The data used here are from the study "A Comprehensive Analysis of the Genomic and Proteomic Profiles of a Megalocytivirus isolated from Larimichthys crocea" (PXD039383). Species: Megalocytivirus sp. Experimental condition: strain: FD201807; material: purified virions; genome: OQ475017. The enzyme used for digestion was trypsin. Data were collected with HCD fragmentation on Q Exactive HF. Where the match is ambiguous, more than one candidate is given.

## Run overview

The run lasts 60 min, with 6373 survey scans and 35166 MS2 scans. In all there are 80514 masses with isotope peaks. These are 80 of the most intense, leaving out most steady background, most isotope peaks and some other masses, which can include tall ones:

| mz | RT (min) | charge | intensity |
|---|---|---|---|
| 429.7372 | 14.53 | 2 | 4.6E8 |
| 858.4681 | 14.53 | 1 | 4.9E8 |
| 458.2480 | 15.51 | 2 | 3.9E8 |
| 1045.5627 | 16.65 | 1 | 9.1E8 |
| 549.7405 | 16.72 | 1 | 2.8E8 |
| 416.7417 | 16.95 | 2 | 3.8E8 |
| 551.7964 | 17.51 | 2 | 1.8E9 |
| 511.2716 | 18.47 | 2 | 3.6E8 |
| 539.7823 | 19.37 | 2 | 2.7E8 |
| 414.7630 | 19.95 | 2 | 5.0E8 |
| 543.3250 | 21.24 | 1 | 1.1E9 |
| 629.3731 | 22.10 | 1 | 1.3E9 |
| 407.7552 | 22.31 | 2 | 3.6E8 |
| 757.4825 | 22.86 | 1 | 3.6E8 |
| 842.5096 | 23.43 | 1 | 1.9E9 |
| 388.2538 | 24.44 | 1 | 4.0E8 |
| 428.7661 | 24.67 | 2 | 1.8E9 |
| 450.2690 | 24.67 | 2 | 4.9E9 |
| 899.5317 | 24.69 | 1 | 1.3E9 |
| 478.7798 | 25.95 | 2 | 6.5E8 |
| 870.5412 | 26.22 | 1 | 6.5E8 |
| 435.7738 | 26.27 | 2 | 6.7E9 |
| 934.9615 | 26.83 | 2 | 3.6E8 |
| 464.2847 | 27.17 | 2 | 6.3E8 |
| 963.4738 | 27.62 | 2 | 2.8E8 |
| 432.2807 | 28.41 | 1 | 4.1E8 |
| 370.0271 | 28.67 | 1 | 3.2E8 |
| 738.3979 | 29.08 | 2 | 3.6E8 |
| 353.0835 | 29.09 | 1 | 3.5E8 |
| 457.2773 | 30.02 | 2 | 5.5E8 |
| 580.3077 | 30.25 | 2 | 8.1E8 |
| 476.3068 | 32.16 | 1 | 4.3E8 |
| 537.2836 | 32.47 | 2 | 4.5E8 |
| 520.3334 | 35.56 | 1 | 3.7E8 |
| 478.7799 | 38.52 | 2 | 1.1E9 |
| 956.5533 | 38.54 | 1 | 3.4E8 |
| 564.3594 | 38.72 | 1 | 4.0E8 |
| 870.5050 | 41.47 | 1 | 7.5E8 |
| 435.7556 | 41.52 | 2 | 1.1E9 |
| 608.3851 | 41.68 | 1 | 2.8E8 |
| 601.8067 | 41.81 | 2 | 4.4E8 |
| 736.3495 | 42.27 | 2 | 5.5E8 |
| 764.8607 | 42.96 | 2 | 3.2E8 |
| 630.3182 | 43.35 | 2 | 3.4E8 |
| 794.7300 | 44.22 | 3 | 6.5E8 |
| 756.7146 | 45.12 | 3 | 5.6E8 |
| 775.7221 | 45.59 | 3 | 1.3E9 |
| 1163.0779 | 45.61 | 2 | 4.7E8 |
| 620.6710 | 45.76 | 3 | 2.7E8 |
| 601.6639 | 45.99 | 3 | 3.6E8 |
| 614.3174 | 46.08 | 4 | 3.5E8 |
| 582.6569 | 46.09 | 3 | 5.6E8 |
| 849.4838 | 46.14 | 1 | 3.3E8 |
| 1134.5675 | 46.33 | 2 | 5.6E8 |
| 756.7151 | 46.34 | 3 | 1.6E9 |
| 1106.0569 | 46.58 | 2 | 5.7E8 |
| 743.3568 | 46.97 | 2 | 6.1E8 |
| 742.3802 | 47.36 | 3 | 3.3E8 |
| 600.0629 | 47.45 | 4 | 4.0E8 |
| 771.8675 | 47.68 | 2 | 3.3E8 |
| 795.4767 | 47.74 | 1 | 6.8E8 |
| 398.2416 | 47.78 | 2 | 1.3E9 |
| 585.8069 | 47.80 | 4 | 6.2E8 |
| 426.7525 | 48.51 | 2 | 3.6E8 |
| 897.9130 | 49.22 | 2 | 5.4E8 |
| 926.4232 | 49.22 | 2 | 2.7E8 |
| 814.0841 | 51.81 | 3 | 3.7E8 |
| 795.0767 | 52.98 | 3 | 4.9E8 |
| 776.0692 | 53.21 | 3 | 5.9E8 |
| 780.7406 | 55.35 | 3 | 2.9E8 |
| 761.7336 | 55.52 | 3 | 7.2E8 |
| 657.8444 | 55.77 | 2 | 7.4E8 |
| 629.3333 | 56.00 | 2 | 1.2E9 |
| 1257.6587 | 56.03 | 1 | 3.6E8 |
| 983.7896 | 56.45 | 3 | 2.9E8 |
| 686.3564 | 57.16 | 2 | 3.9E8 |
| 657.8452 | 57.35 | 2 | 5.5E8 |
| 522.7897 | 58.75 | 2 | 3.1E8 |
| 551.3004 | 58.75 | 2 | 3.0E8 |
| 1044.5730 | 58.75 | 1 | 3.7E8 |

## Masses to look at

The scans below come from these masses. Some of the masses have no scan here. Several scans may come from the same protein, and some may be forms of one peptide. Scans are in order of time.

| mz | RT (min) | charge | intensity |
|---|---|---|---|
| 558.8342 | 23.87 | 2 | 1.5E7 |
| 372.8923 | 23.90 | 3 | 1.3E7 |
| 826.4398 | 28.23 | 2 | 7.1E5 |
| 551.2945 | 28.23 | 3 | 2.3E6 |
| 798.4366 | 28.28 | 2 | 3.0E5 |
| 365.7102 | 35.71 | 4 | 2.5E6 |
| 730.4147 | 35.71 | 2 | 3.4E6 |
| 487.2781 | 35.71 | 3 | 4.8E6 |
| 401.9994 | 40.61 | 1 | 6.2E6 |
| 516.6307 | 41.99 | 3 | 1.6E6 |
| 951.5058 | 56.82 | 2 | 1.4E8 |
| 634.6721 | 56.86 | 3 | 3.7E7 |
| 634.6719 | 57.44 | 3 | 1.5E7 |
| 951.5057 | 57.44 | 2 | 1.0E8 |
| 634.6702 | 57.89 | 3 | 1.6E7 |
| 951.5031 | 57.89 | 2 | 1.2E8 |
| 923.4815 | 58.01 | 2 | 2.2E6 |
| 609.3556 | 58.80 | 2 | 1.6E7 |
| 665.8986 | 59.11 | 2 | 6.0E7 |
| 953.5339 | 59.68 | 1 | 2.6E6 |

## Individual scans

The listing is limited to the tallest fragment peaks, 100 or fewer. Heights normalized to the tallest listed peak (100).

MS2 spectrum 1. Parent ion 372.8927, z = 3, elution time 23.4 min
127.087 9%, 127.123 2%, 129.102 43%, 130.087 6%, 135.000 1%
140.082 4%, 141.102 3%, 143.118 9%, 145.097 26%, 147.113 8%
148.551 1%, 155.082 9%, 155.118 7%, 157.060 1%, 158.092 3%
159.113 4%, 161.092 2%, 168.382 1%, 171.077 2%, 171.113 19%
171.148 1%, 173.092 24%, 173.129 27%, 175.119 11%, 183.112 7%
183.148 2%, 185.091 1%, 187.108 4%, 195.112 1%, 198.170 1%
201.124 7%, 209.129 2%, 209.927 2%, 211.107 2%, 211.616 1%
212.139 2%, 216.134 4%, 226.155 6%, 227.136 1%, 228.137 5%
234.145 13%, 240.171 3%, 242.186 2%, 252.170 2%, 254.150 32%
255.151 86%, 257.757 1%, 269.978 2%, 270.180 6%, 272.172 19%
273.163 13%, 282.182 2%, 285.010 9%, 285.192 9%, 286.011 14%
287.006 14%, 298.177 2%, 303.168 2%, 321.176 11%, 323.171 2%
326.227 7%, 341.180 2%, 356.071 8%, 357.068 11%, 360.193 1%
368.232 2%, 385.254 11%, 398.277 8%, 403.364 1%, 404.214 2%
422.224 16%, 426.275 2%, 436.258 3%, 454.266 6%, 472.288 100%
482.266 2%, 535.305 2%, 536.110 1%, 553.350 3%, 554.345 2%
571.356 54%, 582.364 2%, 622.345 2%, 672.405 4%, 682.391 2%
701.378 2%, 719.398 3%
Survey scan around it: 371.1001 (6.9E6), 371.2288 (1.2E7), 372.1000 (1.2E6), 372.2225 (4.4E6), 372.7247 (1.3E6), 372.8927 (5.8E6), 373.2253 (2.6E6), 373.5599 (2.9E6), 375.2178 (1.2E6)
Call: (+57.02)-VKIPSITSSK
Conf.: 55%
Other candidates: VK(+57.02)IPSITSSK 15%; other 30%
Too few site-determining ions to place the modification firmly.
Source protein: Major capsid protein (A0A4P8GCU1), if the peptide is right
Assigned peaks (best match):
* 147.113 = y1
* 234.145 = y2
* 321.176 = y3
* 161.092 = y3++
* 422.224 = y4
* 211.616 = y4++
* 535.305 = y5
* 622.345 = y6
* 719.398 = y7
* 285.192 = b2
* 398.277 = b3
* 582.364 = b5
* 130.087 = y1-NH3
* 216.134 = y2-H2O
* 303.168 = y3-H2O
* 404.214 = y4-H2O
* 701.378 = y7-H2O
* 129.102 = a1

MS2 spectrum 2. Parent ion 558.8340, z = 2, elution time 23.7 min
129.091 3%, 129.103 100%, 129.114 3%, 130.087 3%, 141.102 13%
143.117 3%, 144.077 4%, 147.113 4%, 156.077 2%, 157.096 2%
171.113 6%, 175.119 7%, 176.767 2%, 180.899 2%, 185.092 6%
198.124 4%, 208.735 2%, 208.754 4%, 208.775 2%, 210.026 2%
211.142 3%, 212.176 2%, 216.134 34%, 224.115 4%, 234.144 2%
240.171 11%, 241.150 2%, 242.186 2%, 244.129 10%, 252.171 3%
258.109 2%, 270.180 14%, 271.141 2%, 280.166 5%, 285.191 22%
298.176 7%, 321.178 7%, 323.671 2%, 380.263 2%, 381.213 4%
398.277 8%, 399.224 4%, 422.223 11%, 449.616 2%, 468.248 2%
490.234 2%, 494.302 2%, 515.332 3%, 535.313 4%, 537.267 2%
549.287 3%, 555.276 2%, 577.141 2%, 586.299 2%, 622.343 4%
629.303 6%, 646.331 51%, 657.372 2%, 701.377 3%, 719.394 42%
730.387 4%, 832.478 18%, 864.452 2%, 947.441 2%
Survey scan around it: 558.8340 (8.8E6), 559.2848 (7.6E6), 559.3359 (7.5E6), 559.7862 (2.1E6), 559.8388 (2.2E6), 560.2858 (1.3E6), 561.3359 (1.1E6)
Call: (+57.02)-VKIPSITSSK
Conf.: 85%
Other candidates: other 15%
Source protein: Major capsid protein (A0A4P8GCU1)
Assigned peaks:
* 147.113 = y1
* 234.144 = y2
* 321.178 = y3
* 422.223 = y4
* 535.313 = y5
* 622.343 = y6
* 719.394 = y7
* 832.478 = y8
* 157.096 = b1
* 285.191 = b2
* 398.277 = b3
* 130.087 = y1-NH3
* 216.134 = y2-H2O
* 701.377 = y7-H2O
* 380.263 = b3-H2O
* 129.103 = a1
* 185.092 = int. PS
* 211.142 = int. IP
* 242.186 = int. KI
* 280.166 = int. IPS-H2O
* 298.176 = int. IPS
* 399.224 = int. PSIT

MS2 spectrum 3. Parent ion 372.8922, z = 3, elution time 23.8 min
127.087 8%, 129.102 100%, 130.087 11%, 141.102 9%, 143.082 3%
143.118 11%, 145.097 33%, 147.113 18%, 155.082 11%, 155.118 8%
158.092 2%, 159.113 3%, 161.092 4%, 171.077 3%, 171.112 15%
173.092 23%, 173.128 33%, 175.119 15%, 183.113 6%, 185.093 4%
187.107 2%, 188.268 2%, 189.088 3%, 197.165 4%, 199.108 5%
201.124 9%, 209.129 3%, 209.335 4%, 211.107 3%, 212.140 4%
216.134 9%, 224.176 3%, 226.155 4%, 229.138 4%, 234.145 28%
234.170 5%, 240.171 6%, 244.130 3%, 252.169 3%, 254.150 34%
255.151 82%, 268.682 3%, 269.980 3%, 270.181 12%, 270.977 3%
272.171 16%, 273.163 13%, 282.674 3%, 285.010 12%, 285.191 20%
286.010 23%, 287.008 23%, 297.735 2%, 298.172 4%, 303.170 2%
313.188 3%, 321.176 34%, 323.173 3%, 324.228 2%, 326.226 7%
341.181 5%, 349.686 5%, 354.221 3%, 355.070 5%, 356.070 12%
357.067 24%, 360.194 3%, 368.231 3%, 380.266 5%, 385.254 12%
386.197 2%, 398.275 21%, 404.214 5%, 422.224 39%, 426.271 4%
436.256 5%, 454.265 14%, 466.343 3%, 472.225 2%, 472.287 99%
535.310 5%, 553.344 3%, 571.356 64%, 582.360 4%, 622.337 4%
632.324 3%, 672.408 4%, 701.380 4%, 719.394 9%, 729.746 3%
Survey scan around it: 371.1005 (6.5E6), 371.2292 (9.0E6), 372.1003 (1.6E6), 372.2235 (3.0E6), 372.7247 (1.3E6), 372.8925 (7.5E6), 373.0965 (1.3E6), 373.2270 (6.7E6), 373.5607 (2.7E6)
Call: VK(+57.02)IPSITSSK
Conf.: 35%
Other candidates: (+57.02)-VKIPSITSSK 30%; other 35%
Too few site-determining ions to place the modification firmly.
Source protein: Major capsid protein (A0A4P8GCU1), if the peptide is right
Assigned peaks (best match):
* 147.113 = y1
* 234.145 = y2
* 321.176 = y3
* 161.092 = y3++
* 422.224 = y4
* 535.310 = y5
* 622.337 = y6
* 719.394 = y7
* 285.191 = b2
* 398.275 = b3
* 582.360 = b5
* 129.102 = y1-H2O
* 130.087 = y1-NH3
* 216.134 = y2-H2O
* 404.214 = y4-H2O
* 701.380 = y7-H2O
* 380.266 = b3-H2O
* 282.674 = b5-H2O++

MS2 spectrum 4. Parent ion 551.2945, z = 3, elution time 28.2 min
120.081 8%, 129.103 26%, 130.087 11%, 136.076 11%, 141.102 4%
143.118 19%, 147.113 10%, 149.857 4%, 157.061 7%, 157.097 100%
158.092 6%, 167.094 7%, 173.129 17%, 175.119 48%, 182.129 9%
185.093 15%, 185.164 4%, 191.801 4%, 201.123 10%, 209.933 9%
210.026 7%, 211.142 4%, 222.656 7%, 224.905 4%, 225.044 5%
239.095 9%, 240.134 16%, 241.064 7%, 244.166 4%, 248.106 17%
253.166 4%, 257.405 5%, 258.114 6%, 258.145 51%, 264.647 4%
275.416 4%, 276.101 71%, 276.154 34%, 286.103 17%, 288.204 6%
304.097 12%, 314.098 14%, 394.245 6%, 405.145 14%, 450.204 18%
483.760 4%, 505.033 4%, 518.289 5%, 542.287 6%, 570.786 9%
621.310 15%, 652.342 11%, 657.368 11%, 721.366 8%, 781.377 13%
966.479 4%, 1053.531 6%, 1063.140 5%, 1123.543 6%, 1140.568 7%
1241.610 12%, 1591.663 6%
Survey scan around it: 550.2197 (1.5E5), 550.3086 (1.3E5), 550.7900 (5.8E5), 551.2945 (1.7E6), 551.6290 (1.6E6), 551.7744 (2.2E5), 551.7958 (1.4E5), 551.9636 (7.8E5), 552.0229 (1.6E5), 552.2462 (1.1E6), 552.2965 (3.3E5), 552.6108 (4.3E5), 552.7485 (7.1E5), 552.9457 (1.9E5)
Call: IPSITSSK(+57.02)ENSYIR
Conf.: 70%
Other candidates: IPSITSSKE(+57.02)NSYIR 5%; other 25%
Too few site-determining ions to place the modification firmly.
Source protein: Major capsid protein (A0A4P8GCU1), if the peptide is right
Assigned peaks (best match):
* 175.119 = y1
* 288.204 = y2
* 652.342 = y5
* 781.377 = y6
* 483.760 = y7++
* 1053.531 = y8
* 1140.568 = y9
* 570.786 = y9++
* 1241.610 = y10
* 621.310 = y10++
* 721.366 = y12++
* 211.142 = b2
* 158.092 = y1-NH3
* 1123.543 = y9-NH3
* 136.076 = Y immonium

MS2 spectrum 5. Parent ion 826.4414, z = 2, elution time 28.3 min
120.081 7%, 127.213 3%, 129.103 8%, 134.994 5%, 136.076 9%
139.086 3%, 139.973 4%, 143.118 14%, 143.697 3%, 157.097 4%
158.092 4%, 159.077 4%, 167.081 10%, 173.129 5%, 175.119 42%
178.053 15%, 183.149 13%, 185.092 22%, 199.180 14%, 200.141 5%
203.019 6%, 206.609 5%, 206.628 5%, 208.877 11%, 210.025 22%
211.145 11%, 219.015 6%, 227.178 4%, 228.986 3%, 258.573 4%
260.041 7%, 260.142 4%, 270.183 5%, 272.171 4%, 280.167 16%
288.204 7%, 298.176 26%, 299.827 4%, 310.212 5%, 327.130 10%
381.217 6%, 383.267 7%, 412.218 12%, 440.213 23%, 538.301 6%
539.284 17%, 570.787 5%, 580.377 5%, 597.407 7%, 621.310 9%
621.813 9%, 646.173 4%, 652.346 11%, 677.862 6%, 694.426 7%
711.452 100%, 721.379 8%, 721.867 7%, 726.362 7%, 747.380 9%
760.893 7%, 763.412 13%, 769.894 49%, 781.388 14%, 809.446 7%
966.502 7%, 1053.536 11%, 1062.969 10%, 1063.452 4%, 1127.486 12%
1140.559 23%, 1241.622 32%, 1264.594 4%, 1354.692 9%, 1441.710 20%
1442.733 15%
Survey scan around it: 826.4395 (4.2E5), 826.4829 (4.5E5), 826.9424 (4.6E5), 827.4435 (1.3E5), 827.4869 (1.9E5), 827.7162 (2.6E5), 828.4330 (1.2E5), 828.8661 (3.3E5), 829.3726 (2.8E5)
Call: IPSITSSK(+57.02)ENSYIR
Conf.: 70%
Other candidates: IPSITSSKE(+57.02)NSYIR 5%; other 25%
Too few site-determining ions to place the modification firmly.
Source protein: Major capsid protein (A0A4P8GCU1), if the peptide is right
Assigned peaks (best match):
* 175.119 = y1
* 288.204 = y2
* 538.301 = y4
* 652.346 = y5
* 781.388 = y6
* 966.502 = y7
* 1053.536 = y8
* 1140.559 = y9
* 570.787 = y9++
* 1241.622 = y10
* 621.310 = y10++
* 1354.692 = y11
* 677.862 = y11++
* 1441.710 = y12
* 721.379 = y12++
* 769.894 = y13++
* 211.145 = b2
* 298.176 = b3
* 158.092 = y1-NH3
* 760.893 = y13-H2O++
* 280.167 = b3-H2O
* 183.149 = a2
* 270.183 = a3
* 157.097 = int. PS-CO
* 167.081 = int. PS-H2O
* 185.092 = int. PS
* 136.076 = Y immonium
* 621.813 = y10++ isotope

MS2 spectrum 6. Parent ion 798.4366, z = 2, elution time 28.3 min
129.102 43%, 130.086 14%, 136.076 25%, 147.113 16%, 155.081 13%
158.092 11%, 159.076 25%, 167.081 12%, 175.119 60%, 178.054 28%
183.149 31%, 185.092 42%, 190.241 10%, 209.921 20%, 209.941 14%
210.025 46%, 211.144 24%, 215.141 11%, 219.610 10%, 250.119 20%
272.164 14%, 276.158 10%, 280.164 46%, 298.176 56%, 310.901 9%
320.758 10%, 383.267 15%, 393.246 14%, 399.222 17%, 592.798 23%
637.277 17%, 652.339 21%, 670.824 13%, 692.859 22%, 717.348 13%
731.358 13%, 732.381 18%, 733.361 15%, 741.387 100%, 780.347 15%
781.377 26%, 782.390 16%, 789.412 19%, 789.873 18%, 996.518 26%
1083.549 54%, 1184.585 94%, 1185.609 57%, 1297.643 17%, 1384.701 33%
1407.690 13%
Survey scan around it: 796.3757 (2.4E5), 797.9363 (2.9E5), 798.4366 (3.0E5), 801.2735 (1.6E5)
Call: IPSITSSKENSYIR at M+1
Conf.: 90%
Source protein: Major capsid protein (A0A4P8GCU1)
Assigned peaks:
* 175.119 = y1
* 652.339 = y5
* 781.377 = y6
* 996.518 = y8
* 1083.549 = y9
* 1184.585 = y10
* 592.798 = y10++
* 1384.701 = y12
* 692.859 = y12++
* 741.387 = y13++
* 211.144 = b2
* 298.176 = b3
* 158.092 = y1-NH3
* 732.381 = y13-H2O++
* 280.164 = b3-H2O
* 393.246 = b4-H2O
* 399.222 = b8-NH3++
* 183.149 = a2
* 789.412 = precursor-NH3++
* 167.081 = int. PS-H2O
* 185.092 = int. PS
* 215.141 = int. IT
* 136.076 = Y immonium

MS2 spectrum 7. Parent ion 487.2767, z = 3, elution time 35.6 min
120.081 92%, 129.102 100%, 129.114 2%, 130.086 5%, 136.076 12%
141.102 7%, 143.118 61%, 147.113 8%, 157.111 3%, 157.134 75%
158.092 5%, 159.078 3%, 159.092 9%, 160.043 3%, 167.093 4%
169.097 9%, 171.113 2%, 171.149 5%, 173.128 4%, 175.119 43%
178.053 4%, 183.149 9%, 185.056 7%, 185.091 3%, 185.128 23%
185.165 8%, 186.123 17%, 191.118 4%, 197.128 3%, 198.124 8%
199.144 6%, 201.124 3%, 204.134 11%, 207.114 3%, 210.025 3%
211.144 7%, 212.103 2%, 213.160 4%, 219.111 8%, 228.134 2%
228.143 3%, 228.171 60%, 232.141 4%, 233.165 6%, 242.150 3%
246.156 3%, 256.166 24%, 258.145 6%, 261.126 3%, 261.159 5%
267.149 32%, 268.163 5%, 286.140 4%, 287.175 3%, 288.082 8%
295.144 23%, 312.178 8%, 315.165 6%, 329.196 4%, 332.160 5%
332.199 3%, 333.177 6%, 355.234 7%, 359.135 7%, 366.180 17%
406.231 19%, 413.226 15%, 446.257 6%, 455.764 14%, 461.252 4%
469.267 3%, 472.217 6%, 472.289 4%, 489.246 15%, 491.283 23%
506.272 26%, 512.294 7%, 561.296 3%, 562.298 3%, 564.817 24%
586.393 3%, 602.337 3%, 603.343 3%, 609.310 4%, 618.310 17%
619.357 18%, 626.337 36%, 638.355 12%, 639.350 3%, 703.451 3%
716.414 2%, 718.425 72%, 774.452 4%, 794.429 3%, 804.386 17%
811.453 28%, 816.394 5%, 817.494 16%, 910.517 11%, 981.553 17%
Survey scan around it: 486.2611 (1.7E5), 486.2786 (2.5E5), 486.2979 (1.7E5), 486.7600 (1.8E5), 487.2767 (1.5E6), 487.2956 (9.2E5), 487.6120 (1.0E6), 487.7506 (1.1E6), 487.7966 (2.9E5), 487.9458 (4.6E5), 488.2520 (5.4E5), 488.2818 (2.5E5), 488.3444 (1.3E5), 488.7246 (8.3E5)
Call: ALFFAVK(+57.02)NVTHR
Conf.: 90%
Source protein: Major capsid protein (A0A4P8GCU1)
Assigned peaks:
* 175.119 = y1
* 312.178 = y2
* 413.226 = y3
* 207.114 = y3++
* 512.294 = y4
* 626.337 = y5
* 811.453 = y6
* 406.231 = y6++
* 910.517 = y7
* 455.764 = y7++
* 981.553 = y8
* 491.283 = y8++
* 564.817 = y9++
* 638.355 = y10++
* 185.128 = b2
* 332.199 = b3
* 158.092 = y1-NH3
* 609.310 = y5-NH3
* 794.429 = y6-NH3
* 461.252 = b4-H2O
* 157.134 = a2
* 315.165 = int. NVT
* 366.180 = int. FFA
* 120.081 = F immonium
* 129.114 = R immonium

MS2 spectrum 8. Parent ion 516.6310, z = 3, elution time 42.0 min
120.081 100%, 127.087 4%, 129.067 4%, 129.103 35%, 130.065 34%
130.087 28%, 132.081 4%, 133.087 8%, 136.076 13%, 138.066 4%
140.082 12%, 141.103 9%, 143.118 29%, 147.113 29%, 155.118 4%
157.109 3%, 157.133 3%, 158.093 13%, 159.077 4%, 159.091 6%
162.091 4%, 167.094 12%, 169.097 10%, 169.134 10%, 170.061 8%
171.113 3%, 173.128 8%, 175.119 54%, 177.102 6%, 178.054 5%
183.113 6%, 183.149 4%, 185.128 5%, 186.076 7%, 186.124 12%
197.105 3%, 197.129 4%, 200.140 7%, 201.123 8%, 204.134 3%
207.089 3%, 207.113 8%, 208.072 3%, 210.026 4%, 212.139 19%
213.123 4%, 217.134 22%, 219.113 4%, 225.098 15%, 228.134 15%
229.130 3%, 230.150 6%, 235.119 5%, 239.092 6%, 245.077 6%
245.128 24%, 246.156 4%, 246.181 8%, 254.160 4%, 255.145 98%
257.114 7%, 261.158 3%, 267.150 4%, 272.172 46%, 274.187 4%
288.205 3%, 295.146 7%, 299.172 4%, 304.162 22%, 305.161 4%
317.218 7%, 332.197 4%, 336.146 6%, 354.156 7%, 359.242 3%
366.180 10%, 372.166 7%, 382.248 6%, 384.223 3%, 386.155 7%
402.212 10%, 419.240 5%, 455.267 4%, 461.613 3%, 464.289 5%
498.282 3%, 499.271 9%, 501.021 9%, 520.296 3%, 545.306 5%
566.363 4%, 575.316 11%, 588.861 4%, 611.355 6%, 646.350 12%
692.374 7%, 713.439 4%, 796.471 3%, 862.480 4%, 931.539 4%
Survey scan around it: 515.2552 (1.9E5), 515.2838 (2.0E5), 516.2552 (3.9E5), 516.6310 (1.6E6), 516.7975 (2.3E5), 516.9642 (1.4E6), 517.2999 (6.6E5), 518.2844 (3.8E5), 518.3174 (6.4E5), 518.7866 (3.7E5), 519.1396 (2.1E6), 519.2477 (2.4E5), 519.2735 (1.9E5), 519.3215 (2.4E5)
Call: FSHPVK(+57.02)ALFFAVK
Conf.: 70%
Other candidates: other 30%
Source protein: Major capsid protein (A0A4P8GCU1), if the peptide is right
Assigned peaks:
* 147.113 = y1
* 246.181 = y2
* 317.218 = y3
* 464.289 = y4
* 611.355 = y5
* 588.861 = y10++
* 372.166 = b3
* 129.103 = y1-H2O
* 130.087 = y1-NH3
* 354.156 = b3-H2O
* 207.113 = a2
* 332.197 = int. ALF
* 366.180 = int. FFA
* 382.248 = int. PVK(+57.02)
* 566.363 = int. PVK(+57.02)AL
* 713.439 = int. PVK(+57.02)ALF
* 120.081 = F immonium

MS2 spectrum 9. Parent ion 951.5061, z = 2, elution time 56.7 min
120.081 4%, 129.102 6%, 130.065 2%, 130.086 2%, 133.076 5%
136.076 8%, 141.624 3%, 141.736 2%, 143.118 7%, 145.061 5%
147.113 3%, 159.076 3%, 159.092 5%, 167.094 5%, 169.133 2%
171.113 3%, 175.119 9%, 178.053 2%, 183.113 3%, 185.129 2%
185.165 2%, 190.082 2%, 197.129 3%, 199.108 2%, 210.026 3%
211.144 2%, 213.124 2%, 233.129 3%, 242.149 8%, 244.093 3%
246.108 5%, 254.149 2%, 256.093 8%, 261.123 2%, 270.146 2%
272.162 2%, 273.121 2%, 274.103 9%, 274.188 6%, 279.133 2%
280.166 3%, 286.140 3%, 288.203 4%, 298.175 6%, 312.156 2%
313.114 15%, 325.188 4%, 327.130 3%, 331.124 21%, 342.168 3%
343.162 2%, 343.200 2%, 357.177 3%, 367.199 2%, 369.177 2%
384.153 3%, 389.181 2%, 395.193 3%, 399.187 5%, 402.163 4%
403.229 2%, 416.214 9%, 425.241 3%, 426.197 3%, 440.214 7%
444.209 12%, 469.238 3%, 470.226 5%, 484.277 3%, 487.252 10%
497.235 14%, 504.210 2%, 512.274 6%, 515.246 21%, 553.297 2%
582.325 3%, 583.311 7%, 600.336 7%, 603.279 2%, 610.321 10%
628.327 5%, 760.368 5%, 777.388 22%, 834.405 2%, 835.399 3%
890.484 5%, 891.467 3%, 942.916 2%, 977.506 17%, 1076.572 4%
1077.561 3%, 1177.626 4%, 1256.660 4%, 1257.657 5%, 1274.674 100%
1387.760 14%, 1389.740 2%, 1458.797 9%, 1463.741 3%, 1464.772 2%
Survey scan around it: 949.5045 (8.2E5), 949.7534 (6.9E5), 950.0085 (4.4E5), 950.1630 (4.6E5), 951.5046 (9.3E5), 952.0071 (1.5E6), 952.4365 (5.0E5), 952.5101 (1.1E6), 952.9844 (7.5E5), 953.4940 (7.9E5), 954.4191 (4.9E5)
Call: D(+57.02)TGLALPTVSLPYNEVR
Conf.: 45%
Other candidates: (+57.02)-DTGLALPTVSLPYNEVR 25%; other 30%
Too few site-determining ions to place the modification firmly.
Source protein: Major capsid protein (A0A4P8GCU1), if the peptide is right
Assigned peaks (best match):
* 175.119 = y1
* 274.188 = y2
* 403.229 = y3
* 777.388 = y6
* 977.506 = y8
* 1076.572 = y9
* 1177.626 = y10
* 1274.674 = y11
* 1387.760 = y12
* 1458.797 = y13
* 274.103 = b2
* 331.124 = b3
* 444.209 = b4
* 515.246 = b5
* 628.327 = b6
* 760.368 = y6-NH3
* 1256.660 = y11-H2O
* 1257.657 = y11-NH3
* 256.093 = b2-H2O
* 313.114 = b3-H2O
* 426.197 = b4-H2O
* 497.235 = b5-H2O
* 610.321 = b6-H2O
* 145.061 = a1
* 246.108 = a2
* 416.214 = a4
* 487.252 = a5
* 600.336 = a6
* 143.118 = int. GL-CO
* 159.076 = int. TG
* 171.113 = int. GL
* 185.129 = int. LA
* 199.108 = int. PT
* 211.144 = int. LP
* 233.129 = int. PY-CO
* 242.149 = int. GLA
* 244.093 = int. NE
* 254.149 = int. TGL-H2O
* 261.123 = int. PY
* 272.162 = int. TGL
* 280.166 = int. PTV-H2O
* 298.175 = int. PTV
* 343.162 = int. NEV
* 343.200 = int. TGLA
* 504.210 = int. PYNE
* 603.279 = int. PYNEV
* 136.076 = Y immonium

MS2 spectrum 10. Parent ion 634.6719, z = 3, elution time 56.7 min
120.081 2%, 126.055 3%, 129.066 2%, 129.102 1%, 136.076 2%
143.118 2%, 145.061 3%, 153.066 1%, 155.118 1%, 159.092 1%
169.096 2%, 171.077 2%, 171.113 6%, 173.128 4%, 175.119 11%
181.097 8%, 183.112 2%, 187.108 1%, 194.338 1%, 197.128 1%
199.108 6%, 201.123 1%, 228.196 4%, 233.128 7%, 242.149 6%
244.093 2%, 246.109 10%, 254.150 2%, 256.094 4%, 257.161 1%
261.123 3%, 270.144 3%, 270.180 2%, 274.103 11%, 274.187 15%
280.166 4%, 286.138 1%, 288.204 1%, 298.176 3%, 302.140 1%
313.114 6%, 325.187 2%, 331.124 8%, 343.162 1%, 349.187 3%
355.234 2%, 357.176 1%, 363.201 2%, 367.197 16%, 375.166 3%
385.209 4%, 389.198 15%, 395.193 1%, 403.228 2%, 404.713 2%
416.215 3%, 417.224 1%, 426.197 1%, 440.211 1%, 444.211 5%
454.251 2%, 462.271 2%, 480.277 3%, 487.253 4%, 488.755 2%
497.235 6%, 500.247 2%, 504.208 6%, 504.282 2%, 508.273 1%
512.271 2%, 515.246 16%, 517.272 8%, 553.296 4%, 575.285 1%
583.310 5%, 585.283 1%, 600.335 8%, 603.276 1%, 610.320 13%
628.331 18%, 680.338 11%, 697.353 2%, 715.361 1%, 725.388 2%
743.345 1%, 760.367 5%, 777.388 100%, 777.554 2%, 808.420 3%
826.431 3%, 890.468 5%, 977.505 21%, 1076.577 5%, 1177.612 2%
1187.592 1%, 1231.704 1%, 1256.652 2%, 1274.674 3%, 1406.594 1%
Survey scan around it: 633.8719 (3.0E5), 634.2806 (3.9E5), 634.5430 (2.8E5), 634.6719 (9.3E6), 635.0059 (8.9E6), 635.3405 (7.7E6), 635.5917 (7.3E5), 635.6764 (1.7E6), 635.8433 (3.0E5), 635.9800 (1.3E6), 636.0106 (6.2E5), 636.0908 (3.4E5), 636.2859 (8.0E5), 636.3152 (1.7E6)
Call: (+57.02)-DTGLALPTVSLPYNEVR
Conf.: 45%
Other candidates: D(+57.02)TGLALPTVSLPYNEVR 30%; other 25%
Too few site-determining ions to place the modification firmly.
Source protein: Major capsid protein (A0A4P8GCU1), if the peptide is right
Assigned peaks (best match):
* 175.119 = y1
* 274.187 = y2
* 403.228 = y3
* 517.272 = y4
* 680.338 = y5
* 777.388 = y6
* 389.198 = y6++
* 890.468 = y7
* 977.505 = y8
* 1076.577 = y9
* 1177.612 = y10
* 1274.674 = y11
* 274.103 = b2
* 331.124 = b3
* 444.211 = b4
* 515.246 = b5
* 628.331 = b6
* 725.388 = b7
* 826.431 = b8
* 257.161 = y2-NH3
* 500.247 = y4-NH3
* 760.367 = y6-NH3
* 1256.652 = y11-H2O
* 256.094 = b2-H2O
* 313.114 = b3-H2O
* 426.197 = b4-H2O
* 497.235 = b5-H2O
* 610.320 = b6-H2O
* 808.420 = b8-H2O
* 145.061 = a1
* 246.109 = a2
* 416.215 = a4
* 487.253 = a5
* 600.335 = a6
* 143.118 = int. GL-CO
* 169.096 = int. VS-H2O
* 171.113 = int. GL
* 173.128 = int. TV-CO
* 181.097 = int. PT-H2O
* 183.112 = int. TV-H2O
* 187.108 = int. VS
* 199.108 = int. PT
* 201.123 = int. TV
* 233.128 = int. PY-CO
* 242.149 = int. GLA
* 244.093 = int. NE
* 261.123 = int. PY
* 280.166 = int. PTV-H2O
* 298.176 = int. PTV
* 343.162 = int. NEV
* 355.234 = int. GLAL
* 375.166 = int. PYN
* 385.209 = int. PTVS
* 504.208 = int. PYNE
* 603.276 = int. PYNEV
* 136.076 = Y immonium

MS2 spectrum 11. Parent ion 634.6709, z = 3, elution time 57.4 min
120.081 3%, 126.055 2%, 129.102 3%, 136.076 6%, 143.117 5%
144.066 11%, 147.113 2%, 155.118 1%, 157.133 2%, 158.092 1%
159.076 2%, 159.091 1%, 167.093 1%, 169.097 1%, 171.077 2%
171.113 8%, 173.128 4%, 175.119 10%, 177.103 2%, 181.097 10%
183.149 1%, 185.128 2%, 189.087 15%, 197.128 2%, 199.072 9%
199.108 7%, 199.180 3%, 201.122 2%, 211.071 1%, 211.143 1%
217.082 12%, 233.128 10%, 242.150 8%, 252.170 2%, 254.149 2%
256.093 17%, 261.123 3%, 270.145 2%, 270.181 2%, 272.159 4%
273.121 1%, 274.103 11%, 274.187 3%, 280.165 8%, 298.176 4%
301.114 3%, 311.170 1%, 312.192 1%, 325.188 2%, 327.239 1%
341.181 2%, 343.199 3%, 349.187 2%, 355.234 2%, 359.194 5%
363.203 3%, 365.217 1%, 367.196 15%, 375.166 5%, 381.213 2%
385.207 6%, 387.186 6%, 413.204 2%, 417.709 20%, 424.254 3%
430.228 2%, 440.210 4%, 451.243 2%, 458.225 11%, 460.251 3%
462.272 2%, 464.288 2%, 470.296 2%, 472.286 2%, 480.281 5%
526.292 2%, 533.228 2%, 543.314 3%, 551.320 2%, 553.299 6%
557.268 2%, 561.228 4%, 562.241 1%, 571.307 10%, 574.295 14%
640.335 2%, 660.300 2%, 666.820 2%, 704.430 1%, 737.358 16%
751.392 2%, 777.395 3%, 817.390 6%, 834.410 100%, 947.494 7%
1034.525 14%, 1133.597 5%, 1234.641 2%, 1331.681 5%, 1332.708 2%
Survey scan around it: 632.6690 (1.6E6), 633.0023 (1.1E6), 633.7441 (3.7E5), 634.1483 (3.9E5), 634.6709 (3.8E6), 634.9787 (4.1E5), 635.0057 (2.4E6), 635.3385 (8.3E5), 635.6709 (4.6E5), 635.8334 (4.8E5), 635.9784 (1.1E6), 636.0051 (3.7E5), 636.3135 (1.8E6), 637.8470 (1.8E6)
Call: DTGLALPTVSLPYNE(+57.02)VR
Conf.: 90%
Source protein: Major capsid protein (A0A4P8GCU1)
Assigned peaks:
* 175.119 = y1
* 274.187 = y2
* 460.251 = y3
* 574.295 = y4
* 737.358 = y5
* 834.410 = y6
* 417.709 = y6++
* 947.494 = y7
* 1034.525 = y8
* 1133.597 = y9
* 1234.641 = y10
* 217.082 = b2
* 274.103 = b3
* 387.186 = b4
* 458.225 = b5
* 571.307 = b6
* 158.092 = y1-NH3
* 557.268 = y4-NH3
* 817.390 = y6-NH3
* 199.072 = b2-H2O
* 256.093 = b3-H2O
* 440.210 = b5-H2O
* 553.299 = b6-H2O
* 751.392 = b8-H2O
* 189.087 = a2
* 359.194 = a4
* 430.228 = a5
* 543.314 = a6
* 143.117 = int. GL-CO
* 157.133 = int. LA-CO
* 159.076 = int. TG
* 171.113 = int. GL
* 173.128 = int. TV-CO
* 181.097 = int. PT-H2O
* 183.149 = int. LP-CO
* 185.128 = int. LA
* 199.108 = int. PT
* 201.122 = int. TV
* 211.143 = int. LP
* 233.128 = int. PY-CO
* 242.150 = int. GLA
* 254.149 = int. TGL-H2O
* 261.123 = int. PY
* 272.159 = int. TGL
* 273.121 = int. NE(+57.02)-CO
* 280.165 = int. PTV-H2O
* 298.176 = int. PTV
* 301.114 = int. NE(+57.02)
* 312.192 = int. LPT
* 343.199 = int. TGLA
* 355.234 = int. GLAL
* 375.166 = int. PYN
* 385.207 = int. PTVS
* 561.228 = int. PYNE(+57.02)
* 660.300 = int. PYNE(+57.02)V
* 136.076 = Y immonium

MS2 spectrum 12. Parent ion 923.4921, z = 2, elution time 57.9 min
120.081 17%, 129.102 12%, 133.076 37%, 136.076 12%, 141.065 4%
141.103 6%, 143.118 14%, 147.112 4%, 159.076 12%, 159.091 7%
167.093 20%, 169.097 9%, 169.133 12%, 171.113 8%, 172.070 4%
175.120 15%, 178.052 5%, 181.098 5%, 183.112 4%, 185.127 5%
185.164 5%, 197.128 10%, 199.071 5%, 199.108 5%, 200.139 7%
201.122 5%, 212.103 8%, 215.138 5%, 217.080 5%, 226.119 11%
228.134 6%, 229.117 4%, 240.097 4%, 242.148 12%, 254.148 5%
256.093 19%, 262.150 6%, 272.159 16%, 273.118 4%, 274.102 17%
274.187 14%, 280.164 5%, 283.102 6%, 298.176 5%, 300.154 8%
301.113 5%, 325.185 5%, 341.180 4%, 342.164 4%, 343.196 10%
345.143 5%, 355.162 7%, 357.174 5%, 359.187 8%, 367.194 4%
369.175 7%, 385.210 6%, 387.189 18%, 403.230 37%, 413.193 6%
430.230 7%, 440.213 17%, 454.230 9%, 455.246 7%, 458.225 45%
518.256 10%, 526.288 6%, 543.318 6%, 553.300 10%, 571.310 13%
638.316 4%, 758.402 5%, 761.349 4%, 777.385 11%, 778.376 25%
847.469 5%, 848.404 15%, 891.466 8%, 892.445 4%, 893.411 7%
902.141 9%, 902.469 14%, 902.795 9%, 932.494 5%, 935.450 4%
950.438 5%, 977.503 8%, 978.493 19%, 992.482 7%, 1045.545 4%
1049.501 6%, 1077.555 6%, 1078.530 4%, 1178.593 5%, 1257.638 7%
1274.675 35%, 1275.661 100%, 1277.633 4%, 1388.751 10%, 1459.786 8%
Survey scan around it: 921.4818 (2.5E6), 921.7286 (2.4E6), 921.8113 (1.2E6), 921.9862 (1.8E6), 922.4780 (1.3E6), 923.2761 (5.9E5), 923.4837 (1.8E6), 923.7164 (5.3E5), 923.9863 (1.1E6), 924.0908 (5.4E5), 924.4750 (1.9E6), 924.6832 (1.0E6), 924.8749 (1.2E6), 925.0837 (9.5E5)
Against scan 11, the neutral mass is about 56.02 Da lighter. Shared peaks include that scan's b2, b3, b4, b5, b6, y1 and y2. Moved by the same mass: scan 11's y6 to 778.376, y7 to 891.466, y8 to 978.493, y9 to 1077.555.
Call: DTGLALPTVSLPYN(+0.98)EVR
Conf.: 90%
Source protein: Major capsid protein (A0A4P8GCU1)
Assigned peaks:
* 175.120 = y1
* 274.187 = y2
* 403.230 = y3
* 518.256 = y4
* 778.376 = y6
* 891.466 = y7
* 978.493 = y8
* 1077.555 = y9
* 1178.593 = y10
* 1275.661 = y11
* 1388.751 = y12
* 1459.786 = y13
* 217.080 = b2
* 274.102 = b3
* 387.189 = b4
* 458.225 = b5
* 571.310 = b6
* 761.349 = y6-NH3
* 1257.638 = y11-H2O
* 199.071 = b2-H2O
* 256.093 = b3-H2O
* 369.175 = b4-H2O
* 440.213 = b5-H2O
* 553.300 = b6-H2O
* 430.230 = a5
* 543.318 = a6
* 141.065 = int. TG-H2O
* 143.118 = int. GL-CO
* 159.076 = int. TG
* 171.113 = int. GL
* 181.098 = int. PT-H2O
* 183.112 = int. TV-H2O
* 185.127 = int. LA
* 199.108 = int. PT
* 201.122 = int. TV
* 229.117 = int. EV
* 242.148 = int. GLA
* 254.148 = int. TGL-H2O
* 272.159 = int. TGL
* 280.164 = int. PTV-H2O
* 298.176 = int. PTV
* 343.196 = int. TGLA
* 385.210 = int. PTVS
* 136.076 = Y immonium

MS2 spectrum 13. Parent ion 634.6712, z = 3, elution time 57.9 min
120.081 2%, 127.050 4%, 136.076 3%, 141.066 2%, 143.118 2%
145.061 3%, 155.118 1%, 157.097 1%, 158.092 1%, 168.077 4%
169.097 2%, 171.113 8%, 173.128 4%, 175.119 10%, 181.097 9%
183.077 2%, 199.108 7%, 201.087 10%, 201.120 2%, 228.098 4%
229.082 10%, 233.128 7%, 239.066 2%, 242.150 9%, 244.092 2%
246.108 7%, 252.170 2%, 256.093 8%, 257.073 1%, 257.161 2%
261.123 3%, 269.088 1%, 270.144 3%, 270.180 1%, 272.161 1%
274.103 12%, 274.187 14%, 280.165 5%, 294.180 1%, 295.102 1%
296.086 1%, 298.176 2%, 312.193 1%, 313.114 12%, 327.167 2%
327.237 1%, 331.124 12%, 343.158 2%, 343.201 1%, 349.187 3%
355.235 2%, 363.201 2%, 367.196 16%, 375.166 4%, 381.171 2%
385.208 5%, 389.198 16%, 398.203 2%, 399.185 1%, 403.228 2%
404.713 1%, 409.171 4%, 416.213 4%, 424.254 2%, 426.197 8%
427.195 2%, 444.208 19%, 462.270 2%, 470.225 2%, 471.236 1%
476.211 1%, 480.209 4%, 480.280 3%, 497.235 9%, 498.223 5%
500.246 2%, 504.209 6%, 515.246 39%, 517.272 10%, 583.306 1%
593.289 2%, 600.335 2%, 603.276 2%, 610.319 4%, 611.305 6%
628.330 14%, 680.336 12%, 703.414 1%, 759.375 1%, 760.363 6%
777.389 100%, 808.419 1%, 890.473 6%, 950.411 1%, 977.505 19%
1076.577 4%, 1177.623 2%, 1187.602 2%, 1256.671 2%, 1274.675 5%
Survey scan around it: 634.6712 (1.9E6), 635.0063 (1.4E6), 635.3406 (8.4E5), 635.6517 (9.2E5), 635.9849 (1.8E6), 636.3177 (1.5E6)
Call: (+57.02)-DTGLALPTVSLPYNEVR
Conf.: 40%
Other candidates: D(+57.02)TGLALPTVSLPYNEVR 30%; other 30%
Too few site-determining ions to place the modification firmly.
Source protein: Major capsid protein (A0A4P8GCU1), if the peptide is right
Assigned peaks (best match):
* 175.119 = y1
* 274.187 = y2
* 403.228 = y3
* 517.272 = y4
* 680.336 = y5
* 777.389 = y6
* 389.198 = y6++
* 890.473 = y7
* 977.505 = y8
* 1076.577 = y9
* 1177.623 = y10
* 1274.675 = y11
* 274.103 = b2
* 331.124 = b3
* 444.208 = b4
* 515.246 = b5
* 628.330 = b6
* 158.092 = y1-NH3
* 257.161 = y2-NH3
* 500.246 = y4-NH3
* 759.375 = y6-H2O
* 760.363 = y6-NH3
* 1256.671 = y11-H2O
* 256.093 = b2-H2O
* 313.114 = b3-H2O
* 426.197 = b4-H2O
* 497.235 = b5-H2O
* 610.319 = b6-H2O
* 808.419 = b8-H2O
* 145.061 = a1
* 246.108 = a2
* 416.213 = a4
* 600.335 = a6
* 143.118 = int. GL-CO
* 171.113 = int. GL
* 181.097 = int. PT-H2O
* 199.108 = int. PT
* 233.128 = int. PY-CO
* 242.150 = int. GLA
* 244.092 = int. NE
* 261.123 = int. PY
* 272.161 = int. TGL
* 280.165 = int. PTV-H2O
* 294.180 = int. LPT-H2O
* 298.176 = int. PTV
* 312.193 = int. LPT
* 343.158 = int. NEV
* 355.235 = int. GLAL
* 375.166 = int. PYN
* 385.208 = int. PTVS
* 504.209 = int. PYNE
* 603.276 = int. PYNEV
* 136.076 = Y immonium

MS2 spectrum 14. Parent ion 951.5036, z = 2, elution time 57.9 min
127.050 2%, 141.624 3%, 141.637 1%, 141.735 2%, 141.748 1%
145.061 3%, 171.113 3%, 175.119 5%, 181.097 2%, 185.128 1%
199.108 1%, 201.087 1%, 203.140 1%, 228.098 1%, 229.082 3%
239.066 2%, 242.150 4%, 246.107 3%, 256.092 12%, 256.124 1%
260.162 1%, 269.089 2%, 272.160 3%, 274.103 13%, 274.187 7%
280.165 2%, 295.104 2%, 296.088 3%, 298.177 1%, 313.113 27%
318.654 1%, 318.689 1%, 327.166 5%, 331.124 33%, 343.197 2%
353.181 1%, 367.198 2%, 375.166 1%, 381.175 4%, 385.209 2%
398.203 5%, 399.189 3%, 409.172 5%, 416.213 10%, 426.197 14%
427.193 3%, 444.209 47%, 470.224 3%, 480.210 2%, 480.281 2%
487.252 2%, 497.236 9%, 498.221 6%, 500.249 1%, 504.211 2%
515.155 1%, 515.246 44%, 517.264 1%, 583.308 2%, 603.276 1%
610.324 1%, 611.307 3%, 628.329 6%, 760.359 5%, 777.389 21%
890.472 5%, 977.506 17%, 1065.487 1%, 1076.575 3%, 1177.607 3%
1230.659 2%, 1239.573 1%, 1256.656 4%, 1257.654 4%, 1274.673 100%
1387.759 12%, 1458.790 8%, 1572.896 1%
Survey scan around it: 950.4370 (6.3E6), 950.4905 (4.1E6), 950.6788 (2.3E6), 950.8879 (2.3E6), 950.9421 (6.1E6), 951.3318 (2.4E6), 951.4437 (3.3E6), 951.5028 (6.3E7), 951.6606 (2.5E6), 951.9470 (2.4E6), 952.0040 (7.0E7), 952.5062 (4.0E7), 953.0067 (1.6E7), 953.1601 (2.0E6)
Call: D(+57.02)TGLALPTVSLPYNEVR
Conf.: 60%
Other candidates: (+57.02)-DTGLALPTVSLPYNEVR 10%; other 30%
Too few site-determining ions to place the modification firmly.
Source protein: Major capsid protein (A0A4P8GCU1), if the peptide is right
Assigned peaks (best match):
* 175.119 = y1
* 274.187 = y2
* 777.389 = y6
* 890.472 = y7
* 977.506 = y8
* 1076.575 = y9
* 1274.673 = y11
* 1387.759 = y12
* 1458.790 = y13
* 274.103 = b2
* 331.124 = b3
* 444.209 = b4
* 515.246 = b5
* 628.329 = b6
* 500.249 = y4-NH3
* 760.359 = y6-NH3
* 1256.656 = y11-H2O
* 1257.654 = y11-NH3
* 256.092 = b2-H2O
* 313.113 = b3-H2O
* 426.197 = b4-H2O
* 497.236 = b5-H2O
* 610.324 = b6-H2O
* 145.061 = a1
* 246.107 = a2
* 416.213 = a4
* 487.252 = a5
* 171.113 = int. GL
* 181.097 = int. PT-H2O
* 185.128 = int. LA
* 199.108 = int. PT
* 242.150 = int. GLA
* 272.160 = int. TGL
* 280.165 = int. PTV-H2O
* 298.177 = int. PTV
* 343.197 = int. TGLA
* 375.166 = int. PYN
* 385.209 = int. PTVS
* 504.211 = int. PYNE
* 603.276 = int. PYNEV

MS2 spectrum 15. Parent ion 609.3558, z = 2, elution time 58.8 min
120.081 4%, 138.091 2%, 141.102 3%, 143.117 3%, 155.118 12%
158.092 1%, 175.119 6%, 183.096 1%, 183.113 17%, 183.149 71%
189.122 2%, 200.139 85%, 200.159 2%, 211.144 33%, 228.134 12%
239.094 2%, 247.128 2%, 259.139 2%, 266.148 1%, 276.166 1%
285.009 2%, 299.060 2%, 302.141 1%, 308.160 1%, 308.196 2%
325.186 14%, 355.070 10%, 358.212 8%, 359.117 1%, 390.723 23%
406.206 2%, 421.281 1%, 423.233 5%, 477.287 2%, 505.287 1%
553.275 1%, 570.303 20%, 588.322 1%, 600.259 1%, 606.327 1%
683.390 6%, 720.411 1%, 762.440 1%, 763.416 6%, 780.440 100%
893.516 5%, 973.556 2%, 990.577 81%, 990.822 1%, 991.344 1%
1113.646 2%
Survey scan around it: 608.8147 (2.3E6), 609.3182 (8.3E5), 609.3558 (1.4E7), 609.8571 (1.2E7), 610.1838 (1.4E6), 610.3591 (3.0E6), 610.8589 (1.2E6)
Call: NLPIPLFFTR
Conf.: 99%
Source protein: Major capsid protein (A0A4P8GCU1)
Assigned peaks:
* 175.119 = y1
* 276.166 = y2
* 423.233 = y3
* 570.303 = y4
* 683.390 = y5
* 780.440 = y6
* 390.723 = y6++
* 893.516 = y7
* 990.577 = y8
* 228.134 = b2
* 325.186 = b3
* 158.092 = y1-NH3
* 259.139 = y2-NH3
* 406.206 = y3-NH3
* 553.275 = y4-NH3
* 763.416 = y6-NH3
* 973.556 = y8-NH3
* 308.160 = b3-NH3
* 200.139 = a2
* 183.149 = int. LP-CO
* 211.144 = int. LP
* 308.196 = int. PIP
* 358.212 = int. PLF
* 421.281 = int. LPIP
* 606.327 = int. PLFFT
* 120.081 = F immonium

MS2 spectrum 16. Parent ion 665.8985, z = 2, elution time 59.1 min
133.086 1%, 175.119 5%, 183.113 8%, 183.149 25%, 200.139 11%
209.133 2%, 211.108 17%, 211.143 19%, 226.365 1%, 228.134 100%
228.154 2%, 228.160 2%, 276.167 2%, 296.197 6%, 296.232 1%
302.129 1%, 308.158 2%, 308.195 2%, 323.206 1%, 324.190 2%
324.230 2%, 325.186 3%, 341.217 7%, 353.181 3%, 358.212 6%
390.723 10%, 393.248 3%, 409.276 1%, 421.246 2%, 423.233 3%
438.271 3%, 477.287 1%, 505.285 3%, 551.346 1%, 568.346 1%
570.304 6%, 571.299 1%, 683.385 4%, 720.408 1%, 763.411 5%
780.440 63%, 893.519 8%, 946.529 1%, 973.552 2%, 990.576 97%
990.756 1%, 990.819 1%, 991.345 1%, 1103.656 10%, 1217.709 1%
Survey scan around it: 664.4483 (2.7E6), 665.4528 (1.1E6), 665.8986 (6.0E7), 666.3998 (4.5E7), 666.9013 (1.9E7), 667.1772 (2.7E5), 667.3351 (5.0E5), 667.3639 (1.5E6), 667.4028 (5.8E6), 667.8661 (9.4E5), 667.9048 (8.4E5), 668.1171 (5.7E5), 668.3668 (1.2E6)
Compared with scan 15, this peptide measures about 113.09 Da heavier. Shared peaks include scan 15's y2, y3, y4, y5, y6, y6++, y7 and y8. Shifted by that mass: scan 15's b2 to 341.217 (b3 here), b3 to 438.271 (b4 here).
Call: LNLPIPLFFTR
Conf.: 99%
Source protein: Major capsid protein (A0A4P8GCU1)
Assigned peaks:
* 175.119 = y1
* 276.167 = y2
* 423.233 = y3
* 570.304 = y4
* 683.385 = y5
* 780.440 = y6
* 390.723 = y6++
* 893.519 = y7
* 990.576 = y8
* 1103.656 = y9
* 1217.709 = y10
* 228.134 = b2
* 341.217 = b3
* 438.271 = b4
* 763.411 = y6-NH3
* 973.552 = y8-NH3
* 211.108 = b2-NH3
* 323.206 = b3-H2O
* 324.190 = b3-NH3
* 421.246 = b4-NH3
* 200.139 = a2
* 183.149 = int. LP-CO
* 211.143 = int. LP
* 308.195 = int. PIP
* 324.230 = int. LPI
* 325.186 = int. NLP
* 358.212 = int. PLF
* 568.346 = int. PIPLF

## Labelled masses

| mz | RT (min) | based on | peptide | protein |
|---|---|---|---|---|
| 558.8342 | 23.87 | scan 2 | (+57.02)-VKIPSITSSK | Major capsid protein (A0A4P8GCU1) |
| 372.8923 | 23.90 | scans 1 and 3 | (+57.02)-VKIPSITSSK (uncertain) | Major capsid protein (A0A4P8GCU1), if the peptide is right |
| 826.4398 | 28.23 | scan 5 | IPSITSSK(+57.02)ENSYIR (uncertain) | Major capsid protein (A0A4P8GCU1), if the peptide is right |
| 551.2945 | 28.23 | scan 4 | IPSITSSK(+57.02)ENSYIR (uncertain) | Major capsid protein (A0A4P8GCU1), if the peptide is right |
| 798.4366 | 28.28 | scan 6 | IPSITSSKENSYIR at M+1 | Major capsid protein (A0A4P8GCU1) |
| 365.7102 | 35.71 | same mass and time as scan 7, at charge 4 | ALFFAVK(+57.02)NVTHR | Major capsid protein (A0A4P8GCU1) |
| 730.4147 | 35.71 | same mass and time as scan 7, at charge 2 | ALFFAVK(+57.02)NVTHR | Major capsid protein (A0A4P8GCU1) |
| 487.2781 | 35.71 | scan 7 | ALFFAVK(+57.02)NVTHR | Major capsid protein (A0A4P8GCU1) |
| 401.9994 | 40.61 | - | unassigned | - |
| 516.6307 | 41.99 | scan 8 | FSHPVK(+57.02)ALFFAVK (uncertain) | Major capsid protein (A0A4P8GCU1), if the peptide is right |
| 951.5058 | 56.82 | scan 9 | D(+57.02)TGLALPTVSLPYNEVR (only a guess) | Major capsid protein (A0A4P8GCU1), if the peptide is right |
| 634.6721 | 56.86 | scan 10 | (+57.02)-DTGLALPTVSLPYNEVR (only a guess) | Major capsid protein (A0A4P8GCU1), if the peptide is right |
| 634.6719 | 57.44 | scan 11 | DTGLALPTVSLPYNE(+57.02)VR | Major capsid protein (A0A4P8GCU1) |
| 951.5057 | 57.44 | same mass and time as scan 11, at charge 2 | DTGLALPTVSLPYNE(+57.02)VR | Major capsid protein (A0A4P8GCU1) |
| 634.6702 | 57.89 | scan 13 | (+57.02)-DTGLALPTVSLPYNEVR (only a guess) | Major capsid protein (A0A4P8GCU1), if the peptide is right |
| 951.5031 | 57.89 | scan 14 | D(+57.02)TGLALPTVSLPYNEVR (uncertain) | Major capsid protein (A0A4P8GCU1), if the peptide is right |
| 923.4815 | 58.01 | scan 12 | DTGLALPTVSLPYN(+0.98)EVR | Major capsid protein (A0A4P8GCU1) |
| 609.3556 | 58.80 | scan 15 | NLPIPLFFTR | Major capsid protein (A0A4P8GCU1) |
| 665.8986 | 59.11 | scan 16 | LNLPIPLFFTR | Major capsid protein (A0A4P8GCU1) |
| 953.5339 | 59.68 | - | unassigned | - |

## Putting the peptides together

- Scans 2, 6, 7, 11, 12, 15 and 16: 6 peptides of Major capsid protein (A0A4P8GCU1). These scans cover residues 84-99, 170-197 and 295-306 of its 453 residues. Scans 1, 3, 4, 5, 8, 9, 10, 13 and 14 may belong here too.